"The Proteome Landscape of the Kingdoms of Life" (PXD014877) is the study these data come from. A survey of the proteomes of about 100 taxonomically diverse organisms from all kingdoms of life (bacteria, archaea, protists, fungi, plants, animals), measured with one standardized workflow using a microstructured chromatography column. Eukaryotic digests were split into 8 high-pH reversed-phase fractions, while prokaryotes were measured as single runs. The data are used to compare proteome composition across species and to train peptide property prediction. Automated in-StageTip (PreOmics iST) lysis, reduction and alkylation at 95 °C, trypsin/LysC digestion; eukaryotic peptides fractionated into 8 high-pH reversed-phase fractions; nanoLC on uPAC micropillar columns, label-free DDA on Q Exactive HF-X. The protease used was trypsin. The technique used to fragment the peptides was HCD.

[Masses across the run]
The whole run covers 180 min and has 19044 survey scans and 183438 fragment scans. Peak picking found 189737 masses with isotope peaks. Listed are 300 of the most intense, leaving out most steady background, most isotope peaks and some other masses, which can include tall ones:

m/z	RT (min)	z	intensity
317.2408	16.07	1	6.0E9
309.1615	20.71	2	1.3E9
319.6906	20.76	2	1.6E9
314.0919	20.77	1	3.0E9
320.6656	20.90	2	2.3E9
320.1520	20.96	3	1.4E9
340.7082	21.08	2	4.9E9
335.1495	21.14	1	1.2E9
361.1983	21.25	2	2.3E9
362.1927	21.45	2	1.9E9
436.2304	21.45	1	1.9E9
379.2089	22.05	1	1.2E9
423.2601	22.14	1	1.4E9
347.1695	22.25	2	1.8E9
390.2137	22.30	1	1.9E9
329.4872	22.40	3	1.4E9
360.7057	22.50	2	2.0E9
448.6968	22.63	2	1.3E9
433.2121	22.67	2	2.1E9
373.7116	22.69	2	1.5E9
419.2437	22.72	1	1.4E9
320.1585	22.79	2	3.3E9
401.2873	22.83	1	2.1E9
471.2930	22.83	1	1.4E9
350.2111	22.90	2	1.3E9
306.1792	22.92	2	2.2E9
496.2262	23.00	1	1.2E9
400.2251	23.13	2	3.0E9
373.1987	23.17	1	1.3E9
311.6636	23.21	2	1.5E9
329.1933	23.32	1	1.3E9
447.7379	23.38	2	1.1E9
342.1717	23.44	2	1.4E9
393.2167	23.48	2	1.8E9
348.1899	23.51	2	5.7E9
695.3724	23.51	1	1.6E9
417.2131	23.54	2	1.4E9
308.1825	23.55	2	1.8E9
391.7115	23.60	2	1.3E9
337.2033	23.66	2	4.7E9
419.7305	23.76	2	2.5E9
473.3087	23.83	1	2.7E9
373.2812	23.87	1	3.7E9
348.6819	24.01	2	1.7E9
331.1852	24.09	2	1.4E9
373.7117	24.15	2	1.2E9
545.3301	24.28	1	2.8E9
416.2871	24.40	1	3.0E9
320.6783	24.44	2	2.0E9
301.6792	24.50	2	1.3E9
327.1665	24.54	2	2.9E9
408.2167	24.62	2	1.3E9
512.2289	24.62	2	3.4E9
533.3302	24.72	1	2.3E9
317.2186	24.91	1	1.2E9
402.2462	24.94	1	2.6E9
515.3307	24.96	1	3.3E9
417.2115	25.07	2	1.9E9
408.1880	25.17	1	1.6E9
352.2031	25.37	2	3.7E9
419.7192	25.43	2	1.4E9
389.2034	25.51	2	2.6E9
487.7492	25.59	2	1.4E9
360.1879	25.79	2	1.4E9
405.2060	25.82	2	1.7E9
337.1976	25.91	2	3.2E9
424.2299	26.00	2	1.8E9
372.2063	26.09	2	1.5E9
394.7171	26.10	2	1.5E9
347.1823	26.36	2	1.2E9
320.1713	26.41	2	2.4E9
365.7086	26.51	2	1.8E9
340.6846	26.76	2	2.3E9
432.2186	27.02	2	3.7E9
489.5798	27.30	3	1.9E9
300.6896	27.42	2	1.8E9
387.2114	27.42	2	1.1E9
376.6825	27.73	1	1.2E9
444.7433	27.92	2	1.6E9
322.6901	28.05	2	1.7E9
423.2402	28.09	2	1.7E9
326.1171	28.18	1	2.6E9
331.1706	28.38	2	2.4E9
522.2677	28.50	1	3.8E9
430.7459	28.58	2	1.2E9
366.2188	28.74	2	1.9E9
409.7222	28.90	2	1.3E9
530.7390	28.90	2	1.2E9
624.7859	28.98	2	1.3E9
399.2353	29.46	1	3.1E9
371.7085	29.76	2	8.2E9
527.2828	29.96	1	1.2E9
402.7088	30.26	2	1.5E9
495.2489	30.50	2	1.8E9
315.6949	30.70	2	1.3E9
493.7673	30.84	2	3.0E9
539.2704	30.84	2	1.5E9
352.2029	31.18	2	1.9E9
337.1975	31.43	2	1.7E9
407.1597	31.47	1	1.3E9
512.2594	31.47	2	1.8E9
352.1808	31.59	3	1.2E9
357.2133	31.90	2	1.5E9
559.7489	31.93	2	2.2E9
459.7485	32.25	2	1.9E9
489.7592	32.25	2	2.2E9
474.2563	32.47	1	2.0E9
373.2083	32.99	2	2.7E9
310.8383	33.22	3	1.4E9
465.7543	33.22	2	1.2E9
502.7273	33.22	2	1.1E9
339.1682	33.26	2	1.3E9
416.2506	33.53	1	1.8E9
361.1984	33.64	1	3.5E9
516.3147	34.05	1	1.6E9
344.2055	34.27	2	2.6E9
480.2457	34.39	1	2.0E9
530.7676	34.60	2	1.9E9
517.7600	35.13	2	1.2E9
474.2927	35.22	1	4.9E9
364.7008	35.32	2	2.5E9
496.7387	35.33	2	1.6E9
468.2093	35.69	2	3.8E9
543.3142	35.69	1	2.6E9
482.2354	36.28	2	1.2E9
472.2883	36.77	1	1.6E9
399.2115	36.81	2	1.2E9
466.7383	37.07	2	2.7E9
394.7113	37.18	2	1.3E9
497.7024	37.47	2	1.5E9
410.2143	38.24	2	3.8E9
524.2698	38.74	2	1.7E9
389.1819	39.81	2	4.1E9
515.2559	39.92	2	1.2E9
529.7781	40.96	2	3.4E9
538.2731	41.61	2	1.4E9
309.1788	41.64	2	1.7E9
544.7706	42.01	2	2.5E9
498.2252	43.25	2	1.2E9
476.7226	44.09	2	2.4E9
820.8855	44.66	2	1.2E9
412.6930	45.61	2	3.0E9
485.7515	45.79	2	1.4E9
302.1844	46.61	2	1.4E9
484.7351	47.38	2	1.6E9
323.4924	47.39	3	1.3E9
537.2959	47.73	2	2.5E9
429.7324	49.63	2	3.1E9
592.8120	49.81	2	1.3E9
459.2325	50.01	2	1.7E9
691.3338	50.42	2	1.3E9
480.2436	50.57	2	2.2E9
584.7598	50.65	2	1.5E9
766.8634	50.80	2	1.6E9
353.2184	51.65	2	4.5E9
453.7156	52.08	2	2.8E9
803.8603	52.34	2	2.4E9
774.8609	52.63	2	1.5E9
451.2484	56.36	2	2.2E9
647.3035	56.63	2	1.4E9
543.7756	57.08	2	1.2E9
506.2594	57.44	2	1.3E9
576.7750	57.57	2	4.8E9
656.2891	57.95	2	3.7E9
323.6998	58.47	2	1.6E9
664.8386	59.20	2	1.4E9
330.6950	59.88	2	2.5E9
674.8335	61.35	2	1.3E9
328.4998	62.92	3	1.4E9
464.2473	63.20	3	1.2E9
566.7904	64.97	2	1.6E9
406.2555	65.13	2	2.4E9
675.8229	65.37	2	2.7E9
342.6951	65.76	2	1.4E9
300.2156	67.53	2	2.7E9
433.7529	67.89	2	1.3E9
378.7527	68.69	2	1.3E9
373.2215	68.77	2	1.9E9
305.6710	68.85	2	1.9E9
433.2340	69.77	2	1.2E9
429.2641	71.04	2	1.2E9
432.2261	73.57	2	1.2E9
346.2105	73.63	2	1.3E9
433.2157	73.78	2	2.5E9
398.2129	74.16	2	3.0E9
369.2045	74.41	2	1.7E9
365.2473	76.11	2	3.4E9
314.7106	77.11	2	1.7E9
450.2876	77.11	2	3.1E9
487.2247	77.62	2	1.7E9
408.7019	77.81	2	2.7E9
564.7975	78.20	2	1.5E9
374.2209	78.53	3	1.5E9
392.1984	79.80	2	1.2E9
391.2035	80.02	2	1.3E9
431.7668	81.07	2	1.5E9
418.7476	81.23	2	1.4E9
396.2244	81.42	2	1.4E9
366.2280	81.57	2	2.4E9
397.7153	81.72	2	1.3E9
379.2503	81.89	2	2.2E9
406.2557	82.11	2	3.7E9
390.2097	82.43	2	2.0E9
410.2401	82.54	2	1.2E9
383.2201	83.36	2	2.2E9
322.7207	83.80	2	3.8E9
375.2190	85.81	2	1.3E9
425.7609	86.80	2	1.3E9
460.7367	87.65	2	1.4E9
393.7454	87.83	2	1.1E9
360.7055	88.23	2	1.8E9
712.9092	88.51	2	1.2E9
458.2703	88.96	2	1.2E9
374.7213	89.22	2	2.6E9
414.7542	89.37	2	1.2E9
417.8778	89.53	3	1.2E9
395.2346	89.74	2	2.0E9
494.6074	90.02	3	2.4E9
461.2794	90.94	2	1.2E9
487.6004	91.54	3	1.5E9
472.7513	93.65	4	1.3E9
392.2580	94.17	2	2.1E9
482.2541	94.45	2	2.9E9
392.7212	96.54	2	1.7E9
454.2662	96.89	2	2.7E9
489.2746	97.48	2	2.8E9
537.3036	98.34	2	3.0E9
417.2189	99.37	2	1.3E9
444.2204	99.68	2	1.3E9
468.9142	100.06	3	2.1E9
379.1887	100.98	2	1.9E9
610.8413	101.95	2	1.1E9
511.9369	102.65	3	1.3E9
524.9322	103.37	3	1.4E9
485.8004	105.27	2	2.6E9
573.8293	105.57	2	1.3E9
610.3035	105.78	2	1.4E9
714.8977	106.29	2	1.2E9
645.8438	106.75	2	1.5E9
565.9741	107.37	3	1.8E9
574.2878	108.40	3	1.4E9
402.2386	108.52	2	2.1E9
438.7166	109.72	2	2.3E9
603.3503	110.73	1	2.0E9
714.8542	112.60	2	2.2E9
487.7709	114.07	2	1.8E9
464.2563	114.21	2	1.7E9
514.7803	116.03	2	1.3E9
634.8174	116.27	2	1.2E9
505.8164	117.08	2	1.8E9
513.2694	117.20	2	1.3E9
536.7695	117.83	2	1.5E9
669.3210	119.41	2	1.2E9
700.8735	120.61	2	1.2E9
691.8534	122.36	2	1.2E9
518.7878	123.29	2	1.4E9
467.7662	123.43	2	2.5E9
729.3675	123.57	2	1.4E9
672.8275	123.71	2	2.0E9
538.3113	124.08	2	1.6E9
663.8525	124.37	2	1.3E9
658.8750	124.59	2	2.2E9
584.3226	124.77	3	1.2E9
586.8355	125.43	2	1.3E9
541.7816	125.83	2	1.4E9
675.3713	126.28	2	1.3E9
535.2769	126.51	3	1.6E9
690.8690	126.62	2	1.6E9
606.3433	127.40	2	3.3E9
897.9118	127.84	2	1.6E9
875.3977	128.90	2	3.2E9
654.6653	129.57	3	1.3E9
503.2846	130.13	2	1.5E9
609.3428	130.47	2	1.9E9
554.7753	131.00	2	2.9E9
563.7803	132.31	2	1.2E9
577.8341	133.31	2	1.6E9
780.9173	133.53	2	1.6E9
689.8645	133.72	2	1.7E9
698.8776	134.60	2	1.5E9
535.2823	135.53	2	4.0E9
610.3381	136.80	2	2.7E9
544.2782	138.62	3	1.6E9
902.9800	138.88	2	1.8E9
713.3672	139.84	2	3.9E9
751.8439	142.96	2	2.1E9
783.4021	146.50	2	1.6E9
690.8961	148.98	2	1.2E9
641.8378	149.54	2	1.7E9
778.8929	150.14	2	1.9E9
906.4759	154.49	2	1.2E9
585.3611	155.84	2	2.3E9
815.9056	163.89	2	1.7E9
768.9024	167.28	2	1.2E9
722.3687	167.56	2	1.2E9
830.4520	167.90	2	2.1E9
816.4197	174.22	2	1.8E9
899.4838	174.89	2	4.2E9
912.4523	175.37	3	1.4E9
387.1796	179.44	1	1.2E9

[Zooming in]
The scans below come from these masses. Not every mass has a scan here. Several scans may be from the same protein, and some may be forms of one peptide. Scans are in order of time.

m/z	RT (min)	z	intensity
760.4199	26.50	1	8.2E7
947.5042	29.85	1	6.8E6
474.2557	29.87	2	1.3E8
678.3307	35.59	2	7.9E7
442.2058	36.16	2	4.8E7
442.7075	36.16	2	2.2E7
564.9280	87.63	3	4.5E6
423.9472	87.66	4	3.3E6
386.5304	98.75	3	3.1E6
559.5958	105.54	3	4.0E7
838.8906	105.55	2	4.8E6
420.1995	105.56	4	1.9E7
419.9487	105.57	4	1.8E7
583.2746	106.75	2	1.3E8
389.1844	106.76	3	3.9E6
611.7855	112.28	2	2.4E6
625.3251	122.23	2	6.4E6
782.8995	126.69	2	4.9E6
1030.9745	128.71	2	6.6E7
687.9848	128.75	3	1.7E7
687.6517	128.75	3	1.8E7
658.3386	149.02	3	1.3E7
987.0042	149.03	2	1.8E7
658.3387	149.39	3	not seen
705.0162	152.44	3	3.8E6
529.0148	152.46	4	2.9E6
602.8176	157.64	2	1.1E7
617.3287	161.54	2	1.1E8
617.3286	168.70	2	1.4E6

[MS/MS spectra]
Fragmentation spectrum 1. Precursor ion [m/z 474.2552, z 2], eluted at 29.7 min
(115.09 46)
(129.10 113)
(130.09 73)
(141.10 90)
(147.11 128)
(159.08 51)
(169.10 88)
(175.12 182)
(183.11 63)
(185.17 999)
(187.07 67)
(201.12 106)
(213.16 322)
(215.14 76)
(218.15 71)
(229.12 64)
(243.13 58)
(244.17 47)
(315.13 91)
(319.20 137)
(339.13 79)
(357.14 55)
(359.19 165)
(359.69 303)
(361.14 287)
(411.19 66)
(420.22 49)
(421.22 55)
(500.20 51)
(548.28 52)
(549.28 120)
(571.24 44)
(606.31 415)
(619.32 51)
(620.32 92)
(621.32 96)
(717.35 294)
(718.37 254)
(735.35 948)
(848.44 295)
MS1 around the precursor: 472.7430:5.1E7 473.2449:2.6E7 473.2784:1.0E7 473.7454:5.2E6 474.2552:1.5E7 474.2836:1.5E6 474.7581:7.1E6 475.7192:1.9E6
Hits:
1. VLEGTETAK	confident, 98%
Fragment ions: 185.17 a2 | 735.35 y7 | 606.31 y6 | 213.16 b2 | 848.44 y8 | 717.35 y7-18 | 319.20 y3 | 147.11 y1 | 549.28 y5 | 129.10 y1-18 | 201.12 y2-17 | 215.14 internal LE-28 | 130.09 y1-17 | 218.15 y2 | 187.07 internal EG | 243.13 internal LE | 159.08 internal GT

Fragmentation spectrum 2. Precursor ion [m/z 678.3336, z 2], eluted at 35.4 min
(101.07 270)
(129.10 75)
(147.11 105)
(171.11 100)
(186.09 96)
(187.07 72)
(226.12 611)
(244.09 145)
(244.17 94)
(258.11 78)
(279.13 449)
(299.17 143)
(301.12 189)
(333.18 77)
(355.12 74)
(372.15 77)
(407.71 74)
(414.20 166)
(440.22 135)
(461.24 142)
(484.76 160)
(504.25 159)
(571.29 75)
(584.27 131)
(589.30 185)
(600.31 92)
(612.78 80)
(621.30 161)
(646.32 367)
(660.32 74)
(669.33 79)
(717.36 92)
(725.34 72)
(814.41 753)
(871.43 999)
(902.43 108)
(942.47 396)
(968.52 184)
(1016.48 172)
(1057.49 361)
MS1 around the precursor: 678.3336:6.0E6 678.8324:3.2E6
Hits:
1. LGQDAGPAGGAGAGEK	confident, 99%
Fragment ions: 871.43 y11 | 814.41 y10 | 226.12 internal AGP | 942.47 y12 | 646.32 y8 | 1057.49 y13 | 101.07 Q immonium | 301.12 internal GQD | 589.30 y7 | 414.20 b4 | 621.30 b7-18 | 244.09 internal QD | 299.17 b3 | 461.24 y5 | 584.27 y14-18^2 | 147.11 y1 | 171.11 b2 | 186.09 internal GQ | 717.36 y9 | 612.78 y15-18^2 | 669.33 prec-18^2 | 258.11 internal AGE | 333.18 y3 | 372.15 internal GQDA | 571.29 y7-18 | 129.10 y1-18 | 407.71 y10^2 | 187.07 internal DA

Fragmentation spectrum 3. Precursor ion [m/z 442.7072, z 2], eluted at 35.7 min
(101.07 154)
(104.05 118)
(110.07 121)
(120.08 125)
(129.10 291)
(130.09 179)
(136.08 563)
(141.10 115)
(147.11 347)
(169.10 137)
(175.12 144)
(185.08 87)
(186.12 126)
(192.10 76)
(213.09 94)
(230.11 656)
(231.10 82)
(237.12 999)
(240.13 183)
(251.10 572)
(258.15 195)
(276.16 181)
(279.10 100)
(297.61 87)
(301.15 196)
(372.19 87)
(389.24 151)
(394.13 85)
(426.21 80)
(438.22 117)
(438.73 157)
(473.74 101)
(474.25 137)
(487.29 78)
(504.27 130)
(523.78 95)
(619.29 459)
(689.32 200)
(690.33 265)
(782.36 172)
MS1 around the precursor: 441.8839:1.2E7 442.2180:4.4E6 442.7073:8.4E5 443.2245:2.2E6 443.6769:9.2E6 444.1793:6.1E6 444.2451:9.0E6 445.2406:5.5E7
Hits:
1. TYDDIEK picked at isotope +1	confident, 99%
Fragment ions: 237.12 a2 | 251.10 internal YD-28 | 136.08 Y immonium | 619.29 y5 | 147.11 y1 | 129.10 y1-18 | 258.15 y2-18 | 276.16 y2 | 130.09 y1-17 | 782.36 y6 | 389.24 y3 | 504.27 y4 | 279.10 internal YD | 394.13 internal YDD

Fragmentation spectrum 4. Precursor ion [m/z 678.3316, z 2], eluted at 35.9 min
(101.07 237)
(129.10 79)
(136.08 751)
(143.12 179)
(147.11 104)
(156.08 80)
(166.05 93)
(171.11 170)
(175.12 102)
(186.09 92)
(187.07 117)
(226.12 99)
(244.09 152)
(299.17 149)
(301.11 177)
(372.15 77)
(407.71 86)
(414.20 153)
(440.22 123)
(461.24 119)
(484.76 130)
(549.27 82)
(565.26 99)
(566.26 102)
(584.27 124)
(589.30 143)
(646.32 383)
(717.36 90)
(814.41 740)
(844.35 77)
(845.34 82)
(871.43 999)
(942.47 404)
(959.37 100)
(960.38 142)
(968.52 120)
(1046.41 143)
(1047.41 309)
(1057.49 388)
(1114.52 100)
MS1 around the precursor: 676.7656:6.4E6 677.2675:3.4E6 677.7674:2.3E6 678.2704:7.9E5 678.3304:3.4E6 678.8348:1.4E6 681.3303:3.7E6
Same precursor as scan 2. Shared peaks include that scan's y7, y8, y9, y10, y10^2, y11, y12 and y13.
Hits:
1. LGQDAGPAGGAGAGEK	confident, 99%
Fragment ions: 871.43 y11 | 814.41 y10 | 942.47 y12 | 1057.49 y13 | 646.32 y8 | 101.07 Q immonium | 143.12 a2 | 301.11 internal GQD | 171.11 b2 | 414.20 b4 | 244.09 internal QD | 299.17 b3 | 589.30 y7 | 584.27 y14-18^2 | 461.24 y5 | 187.07 internal DA | 147.11 y1 | 226.12 internal AGP | 186.09 internal GQ | 717.36 y9 | 407.71 y10^2 | 129.10 y1-18 | 372.15 internal GQDA

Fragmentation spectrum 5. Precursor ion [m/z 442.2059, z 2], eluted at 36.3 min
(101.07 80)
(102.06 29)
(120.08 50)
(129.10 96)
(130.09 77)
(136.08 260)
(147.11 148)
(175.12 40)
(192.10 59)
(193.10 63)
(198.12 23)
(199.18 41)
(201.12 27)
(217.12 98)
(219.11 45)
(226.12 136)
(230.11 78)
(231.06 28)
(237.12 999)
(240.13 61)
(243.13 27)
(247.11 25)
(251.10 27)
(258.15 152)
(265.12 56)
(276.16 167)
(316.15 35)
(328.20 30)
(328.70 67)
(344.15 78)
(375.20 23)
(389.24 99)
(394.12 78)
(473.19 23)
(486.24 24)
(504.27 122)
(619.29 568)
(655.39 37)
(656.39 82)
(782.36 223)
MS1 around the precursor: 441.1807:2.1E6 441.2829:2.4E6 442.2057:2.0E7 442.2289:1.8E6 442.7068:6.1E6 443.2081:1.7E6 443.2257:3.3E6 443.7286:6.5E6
Hits:
1. TYDDIEK	confident, 98%
Fragment ions: 237.12 a2 | 619.29 y5 | 136.08 Y immonium | 782.36 y6 | 276.16 y2 | 258.15 y2-18 | 147.11 y1 | 504.27 y4 | 389.24 y3 | 129.10 y1-18 | 344.15 internal DDI | 394.12 internal YDD | 130.09 y1-17 | 265.12 b2 | 102.06 E immonium | 231.06 internal DD | 243.13 internal IE | 247.11 b2-18 | 473.19 internal DDIE

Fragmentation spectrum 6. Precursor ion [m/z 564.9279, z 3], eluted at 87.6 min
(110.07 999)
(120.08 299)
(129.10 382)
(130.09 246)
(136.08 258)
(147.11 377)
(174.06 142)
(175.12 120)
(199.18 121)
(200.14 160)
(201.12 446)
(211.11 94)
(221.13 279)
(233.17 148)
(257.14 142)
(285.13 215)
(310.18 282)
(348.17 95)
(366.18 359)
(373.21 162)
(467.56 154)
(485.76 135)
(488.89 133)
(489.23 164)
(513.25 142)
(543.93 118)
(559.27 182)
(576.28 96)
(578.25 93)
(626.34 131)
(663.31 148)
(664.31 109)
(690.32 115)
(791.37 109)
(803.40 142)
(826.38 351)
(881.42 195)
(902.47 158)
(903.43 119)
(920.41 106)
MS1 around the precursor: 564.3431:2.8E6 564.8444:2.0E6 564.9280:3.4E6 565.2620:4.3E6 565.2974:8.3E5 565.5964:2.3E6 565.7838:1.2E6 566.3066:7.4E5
Hits:
1. DLHFLM[Oxidation]ETNHEYK	confident, 99%
Fragment ions: 110.07 H immonium | 201.12 a2 | 129.10 y1-18 | 147.11 y1 | 366.18 b3 | 120.08 F immonium | 310.18 y2 | 136.08 Y immonium | 130.09 y1-17 | 285.13 internal HF | 489.23 y11^3 isotope | 513.25 b4 | 257.14 internal HF-28 | 488.89 y11^3 | 626.34 b5 | 690.32 y5 | 791.37 y6 | 664.31 y10^2 | 920.41 y7 | 576.28 y4 | 348.17 b3-18 | 211.11 b2-18

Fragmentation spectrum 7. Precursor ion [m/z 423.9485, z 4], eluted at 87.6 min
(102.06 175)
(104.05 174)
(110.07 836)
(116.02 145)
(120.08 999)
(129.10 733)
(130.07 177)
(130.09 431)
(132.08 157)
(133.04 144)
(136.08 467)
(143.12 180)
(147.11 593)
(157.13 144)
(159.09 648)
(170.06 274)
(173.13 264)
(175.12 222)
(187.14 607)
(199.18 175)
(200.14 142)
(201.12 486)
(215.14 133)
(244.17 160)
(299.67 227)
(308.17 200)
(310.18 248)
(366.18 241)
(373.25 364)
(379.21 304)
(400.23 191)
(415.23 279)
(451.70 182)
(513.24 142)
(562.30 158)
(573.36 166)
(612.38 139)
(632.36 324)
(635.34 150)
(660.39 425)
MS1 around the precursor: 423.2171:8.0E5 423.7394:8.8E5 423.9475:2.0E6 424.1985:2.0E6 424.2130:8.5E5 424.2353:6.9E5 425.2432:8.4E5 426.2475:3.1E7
The same neutral mass as scan 6, in a different charge state and at about the same time. Shared peaks include scan 6's b3, b4, y1 and y2.
Hits:
1. DLHFLM[Oxidation]ETNHEYK	fairly confident, 90%
Fragment ions: 120.08 F immonium | 110.07 H immonium | 129.10 y1-18 | 147.11 y1 | 201.12 a2 | 136.08 Y immonium | 130.09 y1-17 | 310.18 y2 | 366.18 b3 | 451.70 b7^2 | 102.06 E immonium | 104.05 M immonium | 513.24 b4

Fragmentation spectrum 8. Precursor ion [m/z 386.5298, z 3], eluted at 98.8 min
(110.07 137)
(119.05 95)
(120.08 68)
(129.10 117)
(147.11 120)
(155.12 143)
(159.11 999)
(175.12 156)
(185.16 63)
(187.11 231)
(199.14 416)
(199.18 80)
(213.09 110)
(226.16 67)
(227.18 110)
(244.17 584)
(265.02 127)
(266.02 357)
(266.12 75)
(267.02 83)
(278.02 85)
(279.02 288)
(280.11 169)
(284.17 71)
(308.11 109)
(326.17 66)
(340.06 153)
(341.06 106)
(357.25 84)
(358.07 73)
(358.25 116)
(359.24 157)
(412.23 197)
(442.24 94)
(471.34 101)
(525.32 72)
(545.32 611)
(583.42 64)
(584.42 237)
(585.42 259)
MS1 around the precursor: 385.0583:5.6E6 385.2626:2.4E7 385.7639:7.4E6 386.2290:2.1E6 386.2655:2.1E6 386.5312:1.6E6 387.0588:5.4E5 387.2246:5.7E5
Hits:
1. C[Carbamidomethyl]FPDIIGAHK	tentative, 55%
2. C[Carbamidomethyl]FPDILGAHK	doubtful, 20%
These differ only by I and L, which have the same mass.
Fragment ions for the first candidate: 412.23 y4 | 280.11 a2 | 110.07 H immonium | 147.11 y1 | 129.10 y1-18 | 308.11 b2 | 525.32 y5 | 284.17 y2 | 120.08 F immonium

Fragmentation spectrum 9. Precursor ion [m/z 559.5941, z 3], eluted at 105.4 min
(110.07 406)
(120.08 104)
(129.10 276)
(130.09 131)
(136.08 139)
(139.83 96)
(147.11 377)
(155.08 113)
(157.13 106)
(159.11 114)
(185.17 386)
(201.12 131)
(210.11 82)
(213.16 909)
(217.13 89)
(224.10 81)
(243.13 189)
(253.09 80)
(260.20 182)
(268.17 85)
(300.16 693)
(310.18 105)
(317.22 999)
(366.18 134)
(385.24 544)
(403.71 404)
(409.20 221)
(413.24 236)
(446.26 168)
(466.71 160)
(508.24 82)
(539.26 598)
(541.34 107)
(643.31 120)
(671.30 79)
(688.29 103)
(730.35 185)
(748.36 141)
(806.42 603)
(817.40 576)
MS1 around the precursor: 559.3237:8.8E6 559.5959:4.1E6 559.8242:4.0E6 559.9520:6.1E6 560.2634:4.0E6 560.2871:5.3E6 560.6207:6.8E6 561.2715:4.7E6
Against scan 6, the neutral mass is about 16.00 Da lighter. The peaks in common include that scan's b3, y1 and y2.
Hits:
1. DLHFLMETNHEYK	fairly confident, 90%
Fragment ions: 110.07 H immonium | 147.11 y1 | 129.10 y1-18 | 136.08 Y immonium | 366.18 b3 | 130.09 y1-17 | 201.12 a2 | 310.18 y2 | 120.08 F immonium

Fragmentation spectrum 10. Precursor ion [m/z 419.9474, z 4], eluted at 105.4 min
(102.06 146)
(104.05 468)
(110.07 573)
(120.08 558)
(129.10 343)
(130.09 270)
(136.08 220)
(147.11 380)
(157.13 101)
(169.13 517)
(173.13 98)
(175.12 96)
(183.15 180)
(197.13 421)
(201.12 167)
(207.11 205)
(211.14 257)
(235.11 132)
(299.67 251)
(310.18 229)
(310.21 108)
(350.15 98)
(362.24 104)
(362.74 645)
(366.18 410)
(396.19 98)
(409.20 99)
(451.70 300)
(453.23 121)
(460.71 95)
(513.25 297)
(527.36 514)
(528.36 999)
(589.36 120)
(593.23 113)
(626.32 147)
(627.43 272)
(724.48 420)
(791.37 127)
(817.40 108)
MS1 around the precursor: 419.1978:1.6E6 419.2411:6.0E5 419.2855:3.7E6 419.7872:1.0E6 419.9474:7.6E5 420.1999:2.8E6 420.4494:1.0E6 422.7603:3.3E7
The same neutral mass as scan 9, at another charge and at about the same time. Shared peaks include that scan's b3, y1 and y2.
Hits:
1. DLHFLMETNHEYK	confident, 99%
Fragment ions: 110.07 H immonium | 120.08 F immonium | 104.05 M immonium | 366.18 b3 | 147.11 y1 | 129.10 y1-18 | 451.70 y7-18^2 | 513.25 b4 | 130.09 y1-17 | 310.18 y2 | 136.08 Y immonium | 201.12 a2 | 626.32 b5 | 102.06 E immonium | 791.37 y6 | 396.19 y6^2 | 460.71 y7^2

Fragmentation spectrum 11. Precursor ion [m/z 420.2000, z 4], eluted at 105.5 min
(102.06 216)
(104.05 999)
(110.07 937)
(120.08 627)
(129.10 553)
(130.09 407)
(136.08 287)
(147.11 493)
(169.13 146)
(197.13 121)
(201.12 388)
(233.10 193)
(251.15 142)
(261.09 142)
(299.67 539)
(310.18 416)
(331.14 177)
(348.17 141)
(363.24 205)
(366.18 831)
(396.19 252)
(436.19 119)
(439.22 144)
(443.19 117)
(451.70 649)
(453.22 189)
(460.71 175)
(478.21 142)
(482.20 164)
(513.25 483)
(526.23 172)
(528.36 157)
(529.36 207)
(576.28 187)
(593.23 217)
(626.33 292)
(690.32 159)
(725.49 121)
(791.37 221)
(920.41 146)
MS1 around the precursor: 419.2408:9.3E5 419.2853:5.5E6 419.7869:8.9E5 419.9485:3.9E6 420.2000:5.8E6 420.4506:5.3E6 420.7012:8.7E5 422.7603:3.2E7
Hits:
1. DLHFLMETNHEYK picked at isotope +1	confident, 99%
Fragment ions: 104.05 M immonium | 110.07 H immonium | 366.18 b3 | 451.70 y7-18^2 | 120.08 F immonium | 129.10 y1-18 | 147.11 y1 | 513.25 b4 | 310.18 y2 | 130.09 y1-17 | 201.12 a2 | 626.33 b5 | 136.08 Y immonium | 396.19 y6^2 | 791.37 y6 | 102.06 E immonium | 233.10 internal ME-28 | 576.28 y4 | 460.71 y7^2 | 526.23 y8^2 | 482.20 internal ETNH | 690.32 y5 | 920.41 y7 | 439.22 y3 | 261.09 internal ME | 251.15 internal LH | 348.17 b3-18

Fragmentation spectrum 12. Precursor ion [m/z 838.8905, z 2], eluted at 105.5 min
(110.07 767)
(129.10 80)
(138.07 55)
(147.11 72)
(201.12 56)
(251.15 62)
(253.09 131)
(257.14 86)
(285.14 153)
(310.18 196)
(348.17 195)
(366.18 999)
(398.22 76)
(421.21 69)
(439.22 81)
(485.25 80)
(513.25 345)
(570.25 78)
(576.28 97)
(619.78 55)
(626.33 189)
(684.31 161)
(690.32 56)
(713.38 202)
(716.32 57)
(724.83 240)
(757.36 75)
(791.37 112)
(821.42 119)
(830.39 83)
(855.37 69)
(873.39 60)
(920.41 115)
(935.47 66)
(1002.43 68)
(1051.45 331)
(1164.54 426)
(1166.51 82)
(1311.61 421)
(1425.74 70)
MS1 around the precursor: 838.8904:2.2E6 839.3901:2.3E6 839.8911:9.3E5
The same neutral mass as scan 10, at another charge and at about the same time. The peaks in common include that scan's b3, b4, b5, y1, y2 and y6.
Hits:
1. DLHFLMETNHEYK	confident, 99%
Fragment ions: 366.18 b3 | 110.07 H immonium | 1164.54 y9 | 1311.61 y10 | 513.25 b4 | 1051.45 y8 | 724.83 y11^2 | 310.18 y2 | 348.17 b3-18 | 626.33 b5 | 684.31 b11^2 | 285.14 internal HF | 920.41 y7 | 791.37 y6 | 576.28 y4 | 257.14 internal HF-28 | 830.39 prec-17^2 | 439.22 y3 | 485.25 a4 | 129.10 y1-18 | 398.22 internal LHF | 757.36 b6 | 147.11 y1 | 421.21 y3-18 | 251.15 internal LH | 716.32 y11-17^2 | 201.12 a2 | 690.32 y5 | 619.78 b10^2

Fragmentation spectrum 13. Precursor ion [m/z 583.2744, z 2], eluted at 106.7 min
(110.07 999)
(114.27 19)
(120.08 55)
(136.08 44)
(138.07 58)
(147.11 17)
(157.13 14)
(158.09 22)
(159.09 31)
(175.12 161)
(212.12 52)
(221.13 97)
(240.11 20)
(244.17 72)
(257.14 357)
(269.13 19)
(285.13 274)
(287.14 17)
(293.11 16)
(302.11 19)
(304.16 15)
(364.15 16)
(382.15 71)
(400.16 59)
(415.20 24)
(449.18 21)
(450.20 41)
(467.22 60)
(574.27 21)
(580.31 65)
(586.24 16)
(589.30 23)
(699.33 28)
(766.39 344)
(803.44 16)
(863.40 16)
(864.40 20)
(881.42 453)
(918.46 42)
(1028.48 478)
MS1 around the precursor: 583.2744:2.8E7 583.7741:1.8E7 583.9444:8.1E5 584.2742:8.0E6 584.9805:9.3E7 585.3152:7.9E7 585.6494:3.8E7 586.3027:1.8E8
Hits:
1. HFDWLYER	confident, 99%
Fragment ions: 110.07 H immonium | 1028.48 y7 | 881.42 y6 | 257.14 a2 | 766.39 y5 | 285.13 b2 | 175.12 y1 | 382.15 b3-18 | 580.31 y4 | 467.22 y3 | 400.16 b3 | 120.08 F immonium | 136.08 Y immonium | 450.20 y3-17 | 159.09 W immonium | 699.33 b5 | 415.20 internal DWL | 158.09 y1-17 | 574.27 prec-18^2 | 449.18 internal FDW | 864.40 y6-17 | 302.11 internal DW | 287.14 y2-17 | 863.40 y6-18 | 586.24 b4 | 293.11 internal YE | 304.16 y2

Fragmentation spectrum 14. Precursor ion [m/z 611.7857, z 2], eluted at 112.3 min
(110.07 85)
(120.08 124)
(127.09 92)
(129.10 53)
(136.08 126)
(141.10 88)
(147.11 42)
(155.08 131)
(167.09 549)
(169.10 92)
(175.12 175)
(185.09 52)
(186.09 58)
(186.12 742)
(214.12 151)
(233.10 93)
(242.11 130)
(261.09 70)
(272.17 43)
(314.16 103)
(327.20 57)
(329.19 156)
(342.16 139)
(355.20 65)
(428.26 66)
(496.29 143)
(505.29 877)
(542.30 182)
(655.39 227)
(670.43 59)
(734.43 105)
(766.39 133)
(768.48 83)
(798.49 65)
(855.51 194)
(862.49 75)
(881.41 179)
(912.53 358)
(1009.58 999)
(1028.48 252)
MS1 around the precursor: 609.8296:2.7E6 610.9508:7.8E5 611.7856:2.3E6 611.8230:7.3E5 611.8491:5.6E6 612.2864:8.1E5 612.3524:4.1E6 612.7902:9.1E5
Relative to scan 13, the neutral mass is about 57.02 Da heavier. The peaks in common include that scan's y1, y5, y6 and y7. Shifted by that mass: that scan's b2 to 342.16.
Hits:
1. H[Carbamidomethyl]FDWLYER	leaning, 65%
2. [Carbamidomethyl]-HFDWLYER	doubtful, 5%
The peaks do not settle the modification site.
Fragment ions for the first candidate: 167.09 a1 | 1028.48 y7 | 881.41 y6 | 175.12 y1 | 342.16 b2 | 766.39 y5 | 136.08 Y immonium | 120.08 F immonium | 314.16 a2 | 110.07 H immonium

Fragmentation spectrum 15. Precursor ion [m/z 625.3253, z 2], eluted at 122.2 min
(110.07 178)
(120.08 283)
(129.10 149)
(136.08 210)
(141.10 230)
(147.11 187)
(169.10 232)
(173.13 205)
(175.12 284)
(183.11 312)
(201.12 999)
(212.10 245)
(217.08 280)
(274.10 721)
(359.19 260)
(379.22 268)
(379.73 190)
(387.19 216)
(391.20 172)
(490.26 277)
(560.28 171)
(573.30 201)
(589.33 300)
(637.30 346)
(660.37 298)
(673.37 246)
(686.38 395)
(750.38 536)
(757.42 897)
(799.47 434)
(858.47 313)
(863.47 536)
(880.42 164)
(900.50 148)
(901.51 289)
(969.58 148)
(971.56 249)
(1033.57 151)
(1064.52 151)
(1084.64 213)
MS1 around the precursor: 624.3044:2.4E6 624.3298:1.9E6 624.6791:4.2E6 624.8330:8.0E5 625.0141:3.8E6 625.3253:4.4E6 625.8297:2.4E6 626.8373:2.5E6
Hits:
1. TDGLLIDM[Oxidation]ISR	confident, 99%
Fragment ions: 274.10 b3 | 750.38 y6 | 863.47 y7 | 799.47 y7-64 | 686.38 y6-64 | 637.30 y5 | 175.12 y1 | 217.08 b2 | 359.19 a4 | 387.19 b4 | 573.30 y5-64 | 1033.57 y9 | 969.58 y9-64

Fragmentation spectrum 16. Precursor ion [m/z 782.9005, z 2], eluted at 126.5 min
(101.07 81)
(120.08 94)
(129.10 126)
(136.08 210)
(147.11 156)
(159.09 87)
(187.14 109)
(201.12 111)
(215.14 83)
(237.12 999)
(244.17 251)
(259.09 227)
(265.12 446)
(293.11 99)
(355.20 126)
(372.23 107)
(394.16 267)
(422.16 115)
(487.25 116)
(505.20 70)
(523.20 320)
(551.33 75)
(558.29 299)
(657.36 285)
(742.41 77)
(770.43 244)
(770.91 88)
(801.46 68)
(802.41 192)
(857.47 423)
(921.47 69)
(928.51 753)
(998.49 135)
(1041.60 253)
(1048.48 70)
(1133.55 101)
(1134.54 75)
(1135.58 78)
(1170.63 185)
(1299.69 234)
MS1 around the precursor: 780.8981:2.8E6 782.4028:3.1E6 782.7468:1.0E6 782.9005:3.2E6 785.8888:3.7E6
Hits:
1. TYEEIASLVADQPK picked at isotope +1	confident, 99%
Fragment ions: 237.12 a2 | 928.51 y9 | 265.12 b2 | 857.47 y8 | 523.20 b4 | 558.29 y5 | 657.36 y6 | 394.16 b3 | 1041.60 y10 | 244.17 y2 | 770.43 y7 | 1299.69 y12 | 259.09 internal EE | 136.08 Y immonium | 1170.63 y11 | 147.11 y1 | 129.10 y1-18 | 355.20 y3-17 | 487.25 y4 | 422.16 internal YEE | 201.12 internal SL | 372.23 y3 | 293.11 internal YE | 101.07 Q immonium | 505.20 b4-18

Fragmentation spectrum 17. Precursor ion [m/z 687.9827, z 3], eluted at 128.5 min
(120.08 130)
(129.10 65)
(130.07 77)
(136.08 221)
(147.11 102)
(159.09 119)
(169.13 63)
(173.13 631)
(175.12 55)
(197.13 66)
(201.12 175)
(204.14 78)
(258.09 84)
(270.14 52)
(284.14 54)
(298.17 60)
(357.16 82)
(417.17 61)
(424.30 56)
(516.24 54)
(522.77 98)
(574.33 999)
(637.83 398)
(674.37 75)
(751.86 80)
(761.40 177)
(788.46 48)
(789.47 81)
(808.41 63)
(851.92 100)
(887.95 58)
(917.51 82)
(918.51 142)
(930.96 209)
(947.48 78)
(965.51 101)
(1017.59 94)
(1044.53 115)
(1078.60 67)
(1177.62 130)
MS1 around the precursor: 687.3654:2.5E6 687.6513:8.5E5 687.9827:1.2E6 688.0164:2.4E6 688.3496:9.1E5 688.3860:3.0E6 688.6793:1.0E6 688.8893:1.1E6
Hits:
1. SSNQVNN[Deamidated]ASDPWSGWNIGK	doubtful, 35%
2. SSNQVN[Deamidated]NASDPWSGWNIGK	doubtful, 30%
3. SSNQVNNASDPWSGWNIGK picked at isotope +1	doubtful, 20%
Deamidation and a 13C precursor both add about 1 Da.
Fragment ions for the first candidate: 761.40 y7 | 159.09 W immonium | 1044.53 y9 | 147.11 y1 | 522.77 y9^2 | 204.14 y2 | 947.48 y8 | 674.37 y6 | 129.10 y1-18 | 417.17 b4 | 516.24 b5

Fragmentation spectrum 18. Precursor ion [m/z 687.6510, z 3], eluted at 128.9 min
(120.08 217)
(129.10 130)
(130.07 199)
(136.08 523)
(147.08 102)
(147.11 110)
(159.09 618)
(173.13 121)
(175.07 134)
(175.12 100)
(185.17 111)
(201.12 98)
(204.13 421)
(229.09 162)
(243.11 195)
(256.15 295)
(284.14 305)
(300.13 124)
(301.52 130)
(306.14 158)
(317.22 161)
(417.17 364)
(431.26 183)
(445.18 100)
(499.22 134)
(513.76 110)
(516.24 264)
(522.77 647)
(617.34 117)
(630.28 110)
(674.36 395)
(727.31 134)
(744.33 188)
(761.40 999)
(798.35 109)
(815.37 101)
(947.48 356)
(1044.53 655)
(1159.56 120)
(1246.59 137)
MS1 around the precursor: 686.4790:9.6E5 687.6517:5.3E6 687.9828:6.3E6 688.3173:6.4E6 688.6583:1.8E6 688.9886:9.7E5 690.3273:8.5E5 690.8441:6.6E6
Hits:
1. SSNQVNNASDPWSGWNIGK	confident, 99%
Fragment ions: 761.40 y7 | 1044.53 y9 | 522.77 y9^2 | 159.09 W immonium | 204.13 y2 | 674.36 y6 | 417.17 b4 | 947.48 y8 | 284.14 internal PW | 256.15 internal PW-28 | 516.24 b5 | 243.11 internal NQ | 744.33 b7 | 431.26 y4 | 229.09 internal NN | 317.22 y3 | 1246.59 y11 | 499.22 b5-17 | 175.07 b2 | 727.31 b7-17 | 129.10 y1-18 | 300.13 internal NNA | 1159.56 y10 | 617.34 y5 | 630.28 b6 | 147.11 y1 | 513.76 y9-18^2 | 798.35 b8-17 | 147.08 a2 | 815.37 b8 | 445.18 internal SGWN

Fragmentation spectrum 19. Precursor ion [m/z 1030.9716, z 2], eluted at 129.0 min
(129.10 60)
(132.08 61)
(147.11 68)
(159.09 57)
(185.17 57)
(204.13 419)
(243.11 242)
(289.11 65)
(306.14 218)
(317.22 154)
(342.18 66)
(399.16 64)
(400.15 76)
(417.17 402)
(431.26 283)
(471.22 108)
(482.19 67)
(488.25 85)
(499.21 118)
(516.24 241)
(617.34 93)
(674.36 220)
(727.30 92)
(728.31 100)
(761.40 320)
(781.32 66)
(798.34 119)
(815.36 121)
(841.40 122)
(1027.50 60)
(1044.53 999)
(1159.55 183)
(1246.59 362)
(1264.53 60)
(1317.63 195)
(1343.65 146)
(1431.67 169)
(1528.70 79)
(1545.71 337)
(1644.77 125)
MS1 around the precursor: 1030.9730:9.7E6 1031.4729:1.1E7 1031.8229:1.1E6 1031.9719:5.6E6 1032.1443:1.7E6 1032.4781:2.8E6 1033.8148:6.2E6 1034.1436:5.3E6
The same neutral mass as scan 18, in a different charge state and at about the same time. Recurring here: scan 18's y3, y4, y5, y6, y7, y9, y10 and y11.
Hits:
1. SSNQVNNASDPWSGWNIGK	confident, 99%
Fragment ions: 1044.53 y9 | 204.13 y2 | 417.17 b4 | 1246.59 y11 | 1545.71 y14 | 761.40 y7 | 431.26 y4 | 243.11 internal NQ | 516.24 b5 | 674.36 y6 | 1317.63 y12 | 1159.55 y10 | 1431.67 y13 | 317.22 y3 | 1644.77 y15 | 815.36 b8 | 798.34 b8-17 | 499.21 b5-17 | 728.31 internal PWSGWN | 617.34 y5 | 727.30 b7-17 | 488.25 a5 | 400.15 b4-17 | 147.11 y1 | 342.18 internal NQV | 289.11 b3 | 399.16 b4-18 | 129.10 y1-18 | 1027.50 y9-17 | 159.09 W immonium

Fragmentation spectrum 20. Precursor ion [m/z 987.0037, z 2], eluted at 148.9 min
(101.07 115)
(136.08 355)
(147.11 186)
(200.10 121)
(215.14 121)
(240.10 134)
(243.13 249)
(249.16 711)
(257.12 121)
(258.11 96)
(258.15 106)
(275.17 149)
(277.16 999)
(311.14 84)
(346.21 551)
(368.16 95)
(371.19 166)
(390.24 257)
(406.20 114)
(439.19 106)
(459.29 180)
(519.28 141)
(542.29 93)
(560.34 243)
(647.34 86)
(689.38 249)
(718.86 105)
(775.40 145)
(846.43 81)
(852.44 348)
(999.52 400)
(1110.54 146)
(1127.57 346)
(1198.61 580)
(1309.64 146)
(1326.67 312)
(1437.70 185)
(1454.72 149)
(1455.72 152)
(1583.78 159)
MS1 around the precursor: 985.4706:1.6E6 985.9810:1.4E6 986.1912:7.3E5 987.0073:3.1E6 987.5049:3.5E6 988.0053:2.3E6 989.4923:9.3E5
Hits:
1. LYLEQQAQFYETIAQK	confident, 99%
Fragment ions: 277.16 b2 | 249.16 a2 | 1198.61 y10 | 346.21 y3 | 999.52 y8 | 136.08 Y immonium | 852.44 y7 | 1127.57 y9 | 1326.67 y11 | 390.24 b3 | 689.38 y6 | 243.13 internal LE | 560.34 y5 | 147.11 y1 | 1437.70 y12-17 | 459.29 y4 | 371.19 internal LEQ | 1583.78 y13 | 1455.72 y12 isotope | 1454.72 y12 | 275.17 y2 | 1110.54 y9-17 | 1309.64 y11-17 | 775.40 b6 | 519.28 b4 | 240.10 internal EQ-18 | 257.12 internal QQ | 200.10 internal QA | 215.14 internal TI | 101.07 Q immonium | 406.20 internal YLE | 258.15 y2-17 | 718.86 y12-18^2 | 258.11 internal EQ | 647.34 b5 | 846.43 b7

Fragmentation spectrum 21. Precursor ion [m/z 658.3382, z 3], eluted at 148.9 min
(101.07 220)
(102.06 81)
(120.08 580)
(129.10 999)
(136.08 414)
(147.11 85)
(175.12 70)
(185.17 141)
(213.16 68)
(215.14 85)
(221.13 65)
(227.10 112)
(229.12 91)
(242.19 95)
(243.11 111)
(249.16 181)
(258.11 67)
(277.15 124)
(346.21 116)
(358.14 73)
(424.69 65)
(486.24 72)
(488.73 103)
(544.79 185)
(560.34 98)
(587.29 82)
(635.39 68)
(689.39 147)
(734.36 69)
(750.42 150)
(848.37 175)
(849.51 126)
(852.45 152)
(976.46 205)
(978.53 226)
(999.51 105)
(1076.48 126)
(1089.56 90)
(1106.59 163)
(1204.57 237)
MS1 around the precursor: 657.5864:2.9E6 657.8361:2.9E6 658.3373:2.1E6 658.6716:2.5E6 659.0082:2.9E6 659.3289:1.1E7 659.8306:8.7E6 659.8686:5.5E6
The same neutral mass as scan 20, in a different charge state and at about the same time. The peaks in common include scan 20's b2, y1, y3, y5, y6, y7 and y8.
Hits:
1. LYLEQQAQFYETIAQK	fairly confident, 90%
Fragment ions: 129.10 y1-18 | 120.08 F immonium | 136.08 Y immonium | 101.07 Q immonium | 249.16 a2 | 852.45 y7 | 689.39 y6 | 277.15 b2 | 346.21 y3 | 999.51 y8 | 560.34 y5 | 147.11 y1 | 102.06 E immonium

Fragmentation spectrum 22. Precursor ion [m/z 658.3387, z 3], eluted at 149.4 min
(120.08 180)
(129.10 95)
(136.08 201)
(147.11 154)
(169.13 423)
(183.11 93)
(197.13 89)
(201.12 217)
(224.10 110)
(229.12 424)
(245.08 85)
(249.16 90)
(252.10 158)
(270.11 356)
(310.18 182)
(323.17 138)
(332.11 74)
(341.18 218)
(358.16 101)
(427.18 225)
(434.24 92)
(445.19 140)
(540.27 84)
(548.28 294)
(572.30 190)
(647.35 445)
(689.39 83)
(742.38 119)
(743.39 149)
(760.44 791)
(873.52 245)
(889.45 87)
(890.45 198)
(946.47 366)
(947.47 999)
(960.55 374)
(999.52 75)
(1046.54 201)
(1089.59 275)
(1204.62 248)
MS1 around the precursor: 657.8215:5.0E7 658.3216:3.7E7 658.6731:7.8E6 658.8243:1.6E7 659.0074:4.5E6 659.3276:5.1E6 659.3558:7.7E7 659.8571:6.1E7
Same neutral mass as scan 20, at another charge. Recurring here: that scan's b5, y1, y6 and y8.
Hits:
1. LYLEQQAQFYETIAQK	fairly confident, 90%
Fragment ions: 647.35 b5 | 136.08 Y immonium | 120.08 F immonium | 147.11 y1 | 129.10 y1-18 | 249.16 a2 | 689.39 y6 | 999.52 y8
Another precursor seems to contribute: DGPVGFADFVYK, charge 2, m/z 657.82; its peaks: 270.11 b3 | 310.18 y2 | 742.38 y6 | 889.45 y7 | 946.47 y8

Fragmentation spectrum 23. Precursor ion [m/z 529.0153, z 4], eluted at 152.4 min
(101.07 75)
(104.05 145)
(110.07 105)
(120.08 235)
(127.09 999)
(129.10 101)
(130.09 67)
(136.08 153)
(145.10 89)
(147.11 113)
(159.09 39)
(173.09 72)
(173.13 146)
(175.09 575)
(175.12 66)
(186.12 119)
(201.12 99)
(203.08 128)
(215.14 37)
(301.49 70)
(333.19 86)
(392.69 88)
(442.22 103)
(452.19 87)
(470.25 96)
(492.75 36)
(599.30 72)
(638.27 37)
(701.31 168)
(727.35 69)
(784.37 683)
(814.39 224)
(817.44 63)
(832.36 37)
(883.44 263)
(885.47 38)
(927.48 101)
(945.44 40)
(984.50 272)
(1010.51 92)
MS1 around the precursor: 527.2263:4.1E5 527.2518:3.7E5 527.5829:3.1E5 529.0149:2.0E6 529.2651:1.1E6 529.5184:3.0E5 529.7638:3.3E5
Hits:
1. AMDDGVK[Carbamidomethyl]ELLTVGQEHWK	tentative, 55%
2. AMDDGVKE[Carbamidomethyl]LLTVGQEHWK	doubtful, 5%
The peaks do not settle the modification site.
Fragment ions for the first candidate: 784.37 y6 | 175.09 a2 | 984.50 y8 | 883.44 y7 | 173.13 internal TV-28 | 104.05 M immonium | 203.08 b2 | 147.11 y1 | 110.07 H immonium | 442.22 y7^2 | 129.10 y1-18 | 201.12 internal TV | 470.25 y3 | 392.69 y6^2 | 452.19 b8^2 | 333.19 y2 | 101.07 Q immonium | 599.30 y4 | 727.35 y5 | 130.09 y1-17 | 159.09 W immonium | 215.14 internal LT | 492.75 y8^2

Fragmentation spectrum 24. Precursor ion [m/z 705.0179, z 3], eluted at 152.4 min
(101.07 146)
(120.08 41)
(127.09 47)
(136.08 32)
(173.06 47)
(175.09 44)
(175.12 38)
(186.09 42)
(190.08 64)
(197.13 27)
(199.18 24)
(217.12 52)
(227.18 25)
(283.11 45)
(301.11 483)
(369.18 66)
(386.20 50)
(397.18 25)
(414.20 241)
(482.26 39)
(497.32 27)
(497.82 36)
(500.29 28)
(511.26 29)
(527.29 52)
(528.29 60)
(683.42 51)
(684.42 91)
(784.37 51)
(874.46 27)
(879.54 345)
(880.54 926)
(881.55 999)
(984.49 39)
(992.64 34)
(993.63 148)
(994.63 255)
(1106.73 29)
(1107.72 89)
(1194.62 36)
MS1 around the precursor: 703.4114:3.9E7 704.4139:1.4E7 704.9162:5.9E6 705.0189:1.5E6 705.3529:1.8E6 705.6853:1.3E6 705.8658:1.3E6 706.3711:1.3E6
Hits:
1. AMDDGVK[Carbamidomethyl]ELLTVGQEHWK	doubtful, 20%
2. [Carbamidomethyl]-AMDDGVKELLTVGQEHWK	doubtful, 10%
The peaks do not settle the modification site.
Fragment ions for the first candidate: 101.07 Q immonium | 784.37 y6 | 175.09 a2 | 984.49 y8

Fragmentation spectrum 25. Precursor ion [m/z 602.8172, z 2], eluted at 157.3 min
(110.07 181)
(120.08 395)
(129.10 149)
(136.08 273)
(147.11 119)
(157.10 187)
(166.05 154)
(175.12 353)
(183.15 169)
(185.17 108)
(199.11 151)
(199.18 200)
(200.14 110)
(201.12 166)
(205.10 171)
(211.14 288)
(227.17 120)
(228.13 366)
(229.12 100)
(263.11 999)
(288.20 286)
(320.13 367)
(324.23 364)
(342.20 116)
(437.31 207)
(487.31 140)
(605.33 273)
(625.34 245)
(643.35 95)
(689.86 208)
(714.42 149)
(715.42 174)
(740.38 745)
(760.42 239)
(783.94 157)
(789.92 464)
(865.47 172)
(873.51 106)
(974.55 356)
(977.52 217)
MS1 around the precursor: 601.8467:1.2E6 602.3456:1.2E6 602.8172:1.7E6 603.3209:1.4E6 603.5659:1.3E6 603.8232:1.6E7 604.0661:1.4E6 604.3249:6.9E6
Hits:
1. IPIIIGDYGPM[Oxidation]	confident, 99%
Fragment ions: 263.11 y2 | 320.13 y3 | 324.23 b3 | 211.14 b2 | 136.08 Y immonium | 437.31 b4 | 183.15 a2 | 166.05 y1 | 199.11 y2-64

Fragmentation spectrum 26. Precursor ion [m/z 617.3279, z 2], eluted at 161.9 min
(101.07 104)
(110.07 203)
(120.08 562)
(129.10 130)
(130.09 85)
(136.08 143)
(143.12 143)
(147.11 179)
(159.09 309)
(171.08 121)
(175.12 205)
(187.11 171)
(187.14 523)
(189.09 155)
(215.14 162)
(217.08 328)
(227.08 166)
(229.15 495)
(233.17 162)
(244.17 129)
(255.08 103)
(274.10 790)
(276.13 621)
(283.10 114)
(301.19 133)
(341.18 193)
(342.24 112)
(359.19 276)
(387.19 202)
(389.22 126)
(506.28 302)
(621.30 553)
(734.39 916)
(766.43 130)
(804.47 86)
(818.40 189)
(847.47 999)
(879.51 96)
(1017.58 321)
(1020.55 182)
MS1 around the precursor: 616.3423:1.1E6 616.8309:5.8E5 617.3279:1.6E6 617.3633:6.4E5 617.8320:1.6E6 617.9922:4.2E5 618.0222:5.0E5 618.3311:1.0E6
Relative to scan 15, this peptide measures about 15.99 Da lighter. Recurring here: that scan's b2, b3, b4 and y1. Shifted by that mass: that scan's y5 to 621.30, y6 to 734.39, y7 to 847.47, y9 to 1017.58.
Hits:
1. TDGLLIDMISR	confident, 99%
Fragment ions: 847.47 y7 | 734.39 y6 | 274.10 b3 | 621.30 y5 | 217.08 b2 | 1017.58 y9 | 506.28 y4 | 359.19 a4 | 175.12 y1 | 387.19 b4 | 189.09 a2

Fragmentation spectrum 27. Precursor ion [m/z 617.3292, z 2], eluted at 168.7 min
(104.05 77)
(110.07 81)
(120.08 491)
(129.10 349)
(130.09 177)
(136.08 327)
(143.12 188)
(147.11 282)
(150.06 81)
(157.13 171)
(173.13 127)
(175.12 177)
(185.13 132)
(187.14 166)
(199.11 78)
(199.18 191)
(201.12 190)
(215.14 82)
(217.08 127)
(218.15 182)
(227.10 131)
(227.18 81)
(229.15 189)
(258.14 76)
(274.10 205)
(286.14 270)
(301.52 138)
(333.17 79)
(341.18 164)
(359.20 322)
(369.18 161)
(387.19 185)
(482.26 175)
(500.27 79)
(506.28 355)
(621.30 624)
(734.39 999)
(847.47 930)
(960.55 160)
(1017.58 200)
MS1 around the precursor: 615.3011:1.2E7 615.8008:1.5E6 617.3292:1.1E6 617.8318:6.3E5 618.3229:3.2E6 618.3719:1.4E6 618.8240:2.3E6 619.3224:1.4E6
Same precursor as scan 26, but 7 min later. Shared peaks include that scan's b3, b4, y1, y4, y5, y6, y7 and y9.
Hits:
1. TDGLLIDMISR	confident, 99%
Fragment ions: 734.39 y6 | 847.47 y7 | 621.30 y5 | 506.28 y4 | 359.20 a4 | 286.14 internal DGL | 274.10 b3 | 1017.58 y9 | 199.18 internal LL-28 | 201.12 internal IS | 387.19 b4 | 175.12 y1 | 482.26 b5-18 | 369.18 b4-18 | 960.55 y8 | 217.08 b2 | 173.13 internal IS-28 | 227.18 internal LL | 500.27 b5 | 104.05 M immonium

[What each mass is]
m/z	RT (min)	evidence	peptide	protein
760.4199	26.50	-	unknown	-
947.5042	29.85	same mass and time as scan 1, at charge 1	VLEGTETAK	MRPS22
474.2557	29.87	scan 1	VLEGTETAK	MRPS22
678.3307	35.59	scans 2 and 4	LGQDAGPAGGAGAGEK	MRPS22
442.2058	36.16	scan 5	TYDDIEK	MRPS22
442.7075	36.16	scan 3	TYDDIEK picked at isotope +1	MRPS22
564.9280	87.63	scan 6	DLHFLM[Oxidation]ETNHEYK	SNX9
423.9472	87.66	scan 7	DLHFLM[Oxidation]ETNHEYK	SNX9
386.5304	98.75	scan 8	C[Carbamidomethyl]FPDIIGAHK (uncertain)	SNX9, if the peptide is right
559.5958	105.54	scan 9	DLHFLMETNHEYK	SNX9
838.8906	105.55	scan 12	DLHFLMETNHEYK	SNX9
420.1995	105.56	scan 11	DLHFLMETNHEYK picked at isotope +1	SNX9
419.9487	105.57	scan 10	DLHFLMETNHEYK	SNX9
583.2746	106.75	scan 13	HFDWLYER	SNX9
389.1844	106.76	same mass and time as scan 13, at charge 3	HFDWLYER	SNX9
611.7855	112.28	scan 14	H[Carbamidomethyl]FDWLYER (uncertain)	SNX9, if the peptide is right
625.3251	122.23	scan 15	TDGLLIDM[Oxidation]ISR	MRPS22
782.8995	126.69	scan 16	TYEEIASLVADQPK picked at isotope +1	SNX9
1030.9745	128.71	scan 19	SSNQVNNASDPWSGWNIGK	SNX9
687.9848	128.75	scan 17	SSNQVNN[Deamidated]ASDPWSGWNIGK (uncertain)	SNX9
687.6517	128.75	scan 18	SSNQVNNASDPWSGWNIGK	SNX9
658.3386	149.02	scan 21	LYLEQQAQFYETIAQK	SNX9
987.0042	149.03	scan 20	LYLEQQAQFYETIAQK	SNX9
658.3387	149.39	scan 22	LYLEQQAQFYETIAQK	SNX9
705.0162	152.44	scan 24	AMDDGVK[Carbamidomethyl]ELLTVGQEHWK (only a guess)	SNX9, if the peptide is right
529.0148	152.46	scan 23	AMDDGVK[Carbamidomethyl]ELLTVGQEHWK (uncertain)	SNX9, if the peptide is right
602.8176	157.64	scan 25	IPIIIGDYGPM[Oxidation]	SNX9
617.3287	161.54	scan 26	TDGLLIDMISR	MRPS22
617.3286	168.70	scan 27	TDGLLIDMISR	MRPS22

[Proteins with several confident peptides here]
- Scans 1, 2, 3, 4, 5, 15, 26 and 27: 4 peptides of Mitochondrial ribosomal protein S22 (MRPS22, A0A8V1A408). These scans cover residues 32-47, 131-139, 233-239 and 265-275 of its 343 residues.
- Scans 6, 7, 9, 10, 11, 12, 13, 16, 17, 18, 19, 20, 21, 22 and 25: 6 peptides of Sorting nexin (SNX9, A0A8V0XPM1). These scans cover residues 110-128, 251-261, 308-315, 489-502, 504-516 and 588-603 of its 614 residues. Scans 8, 14, 23 and 24 may belong here too.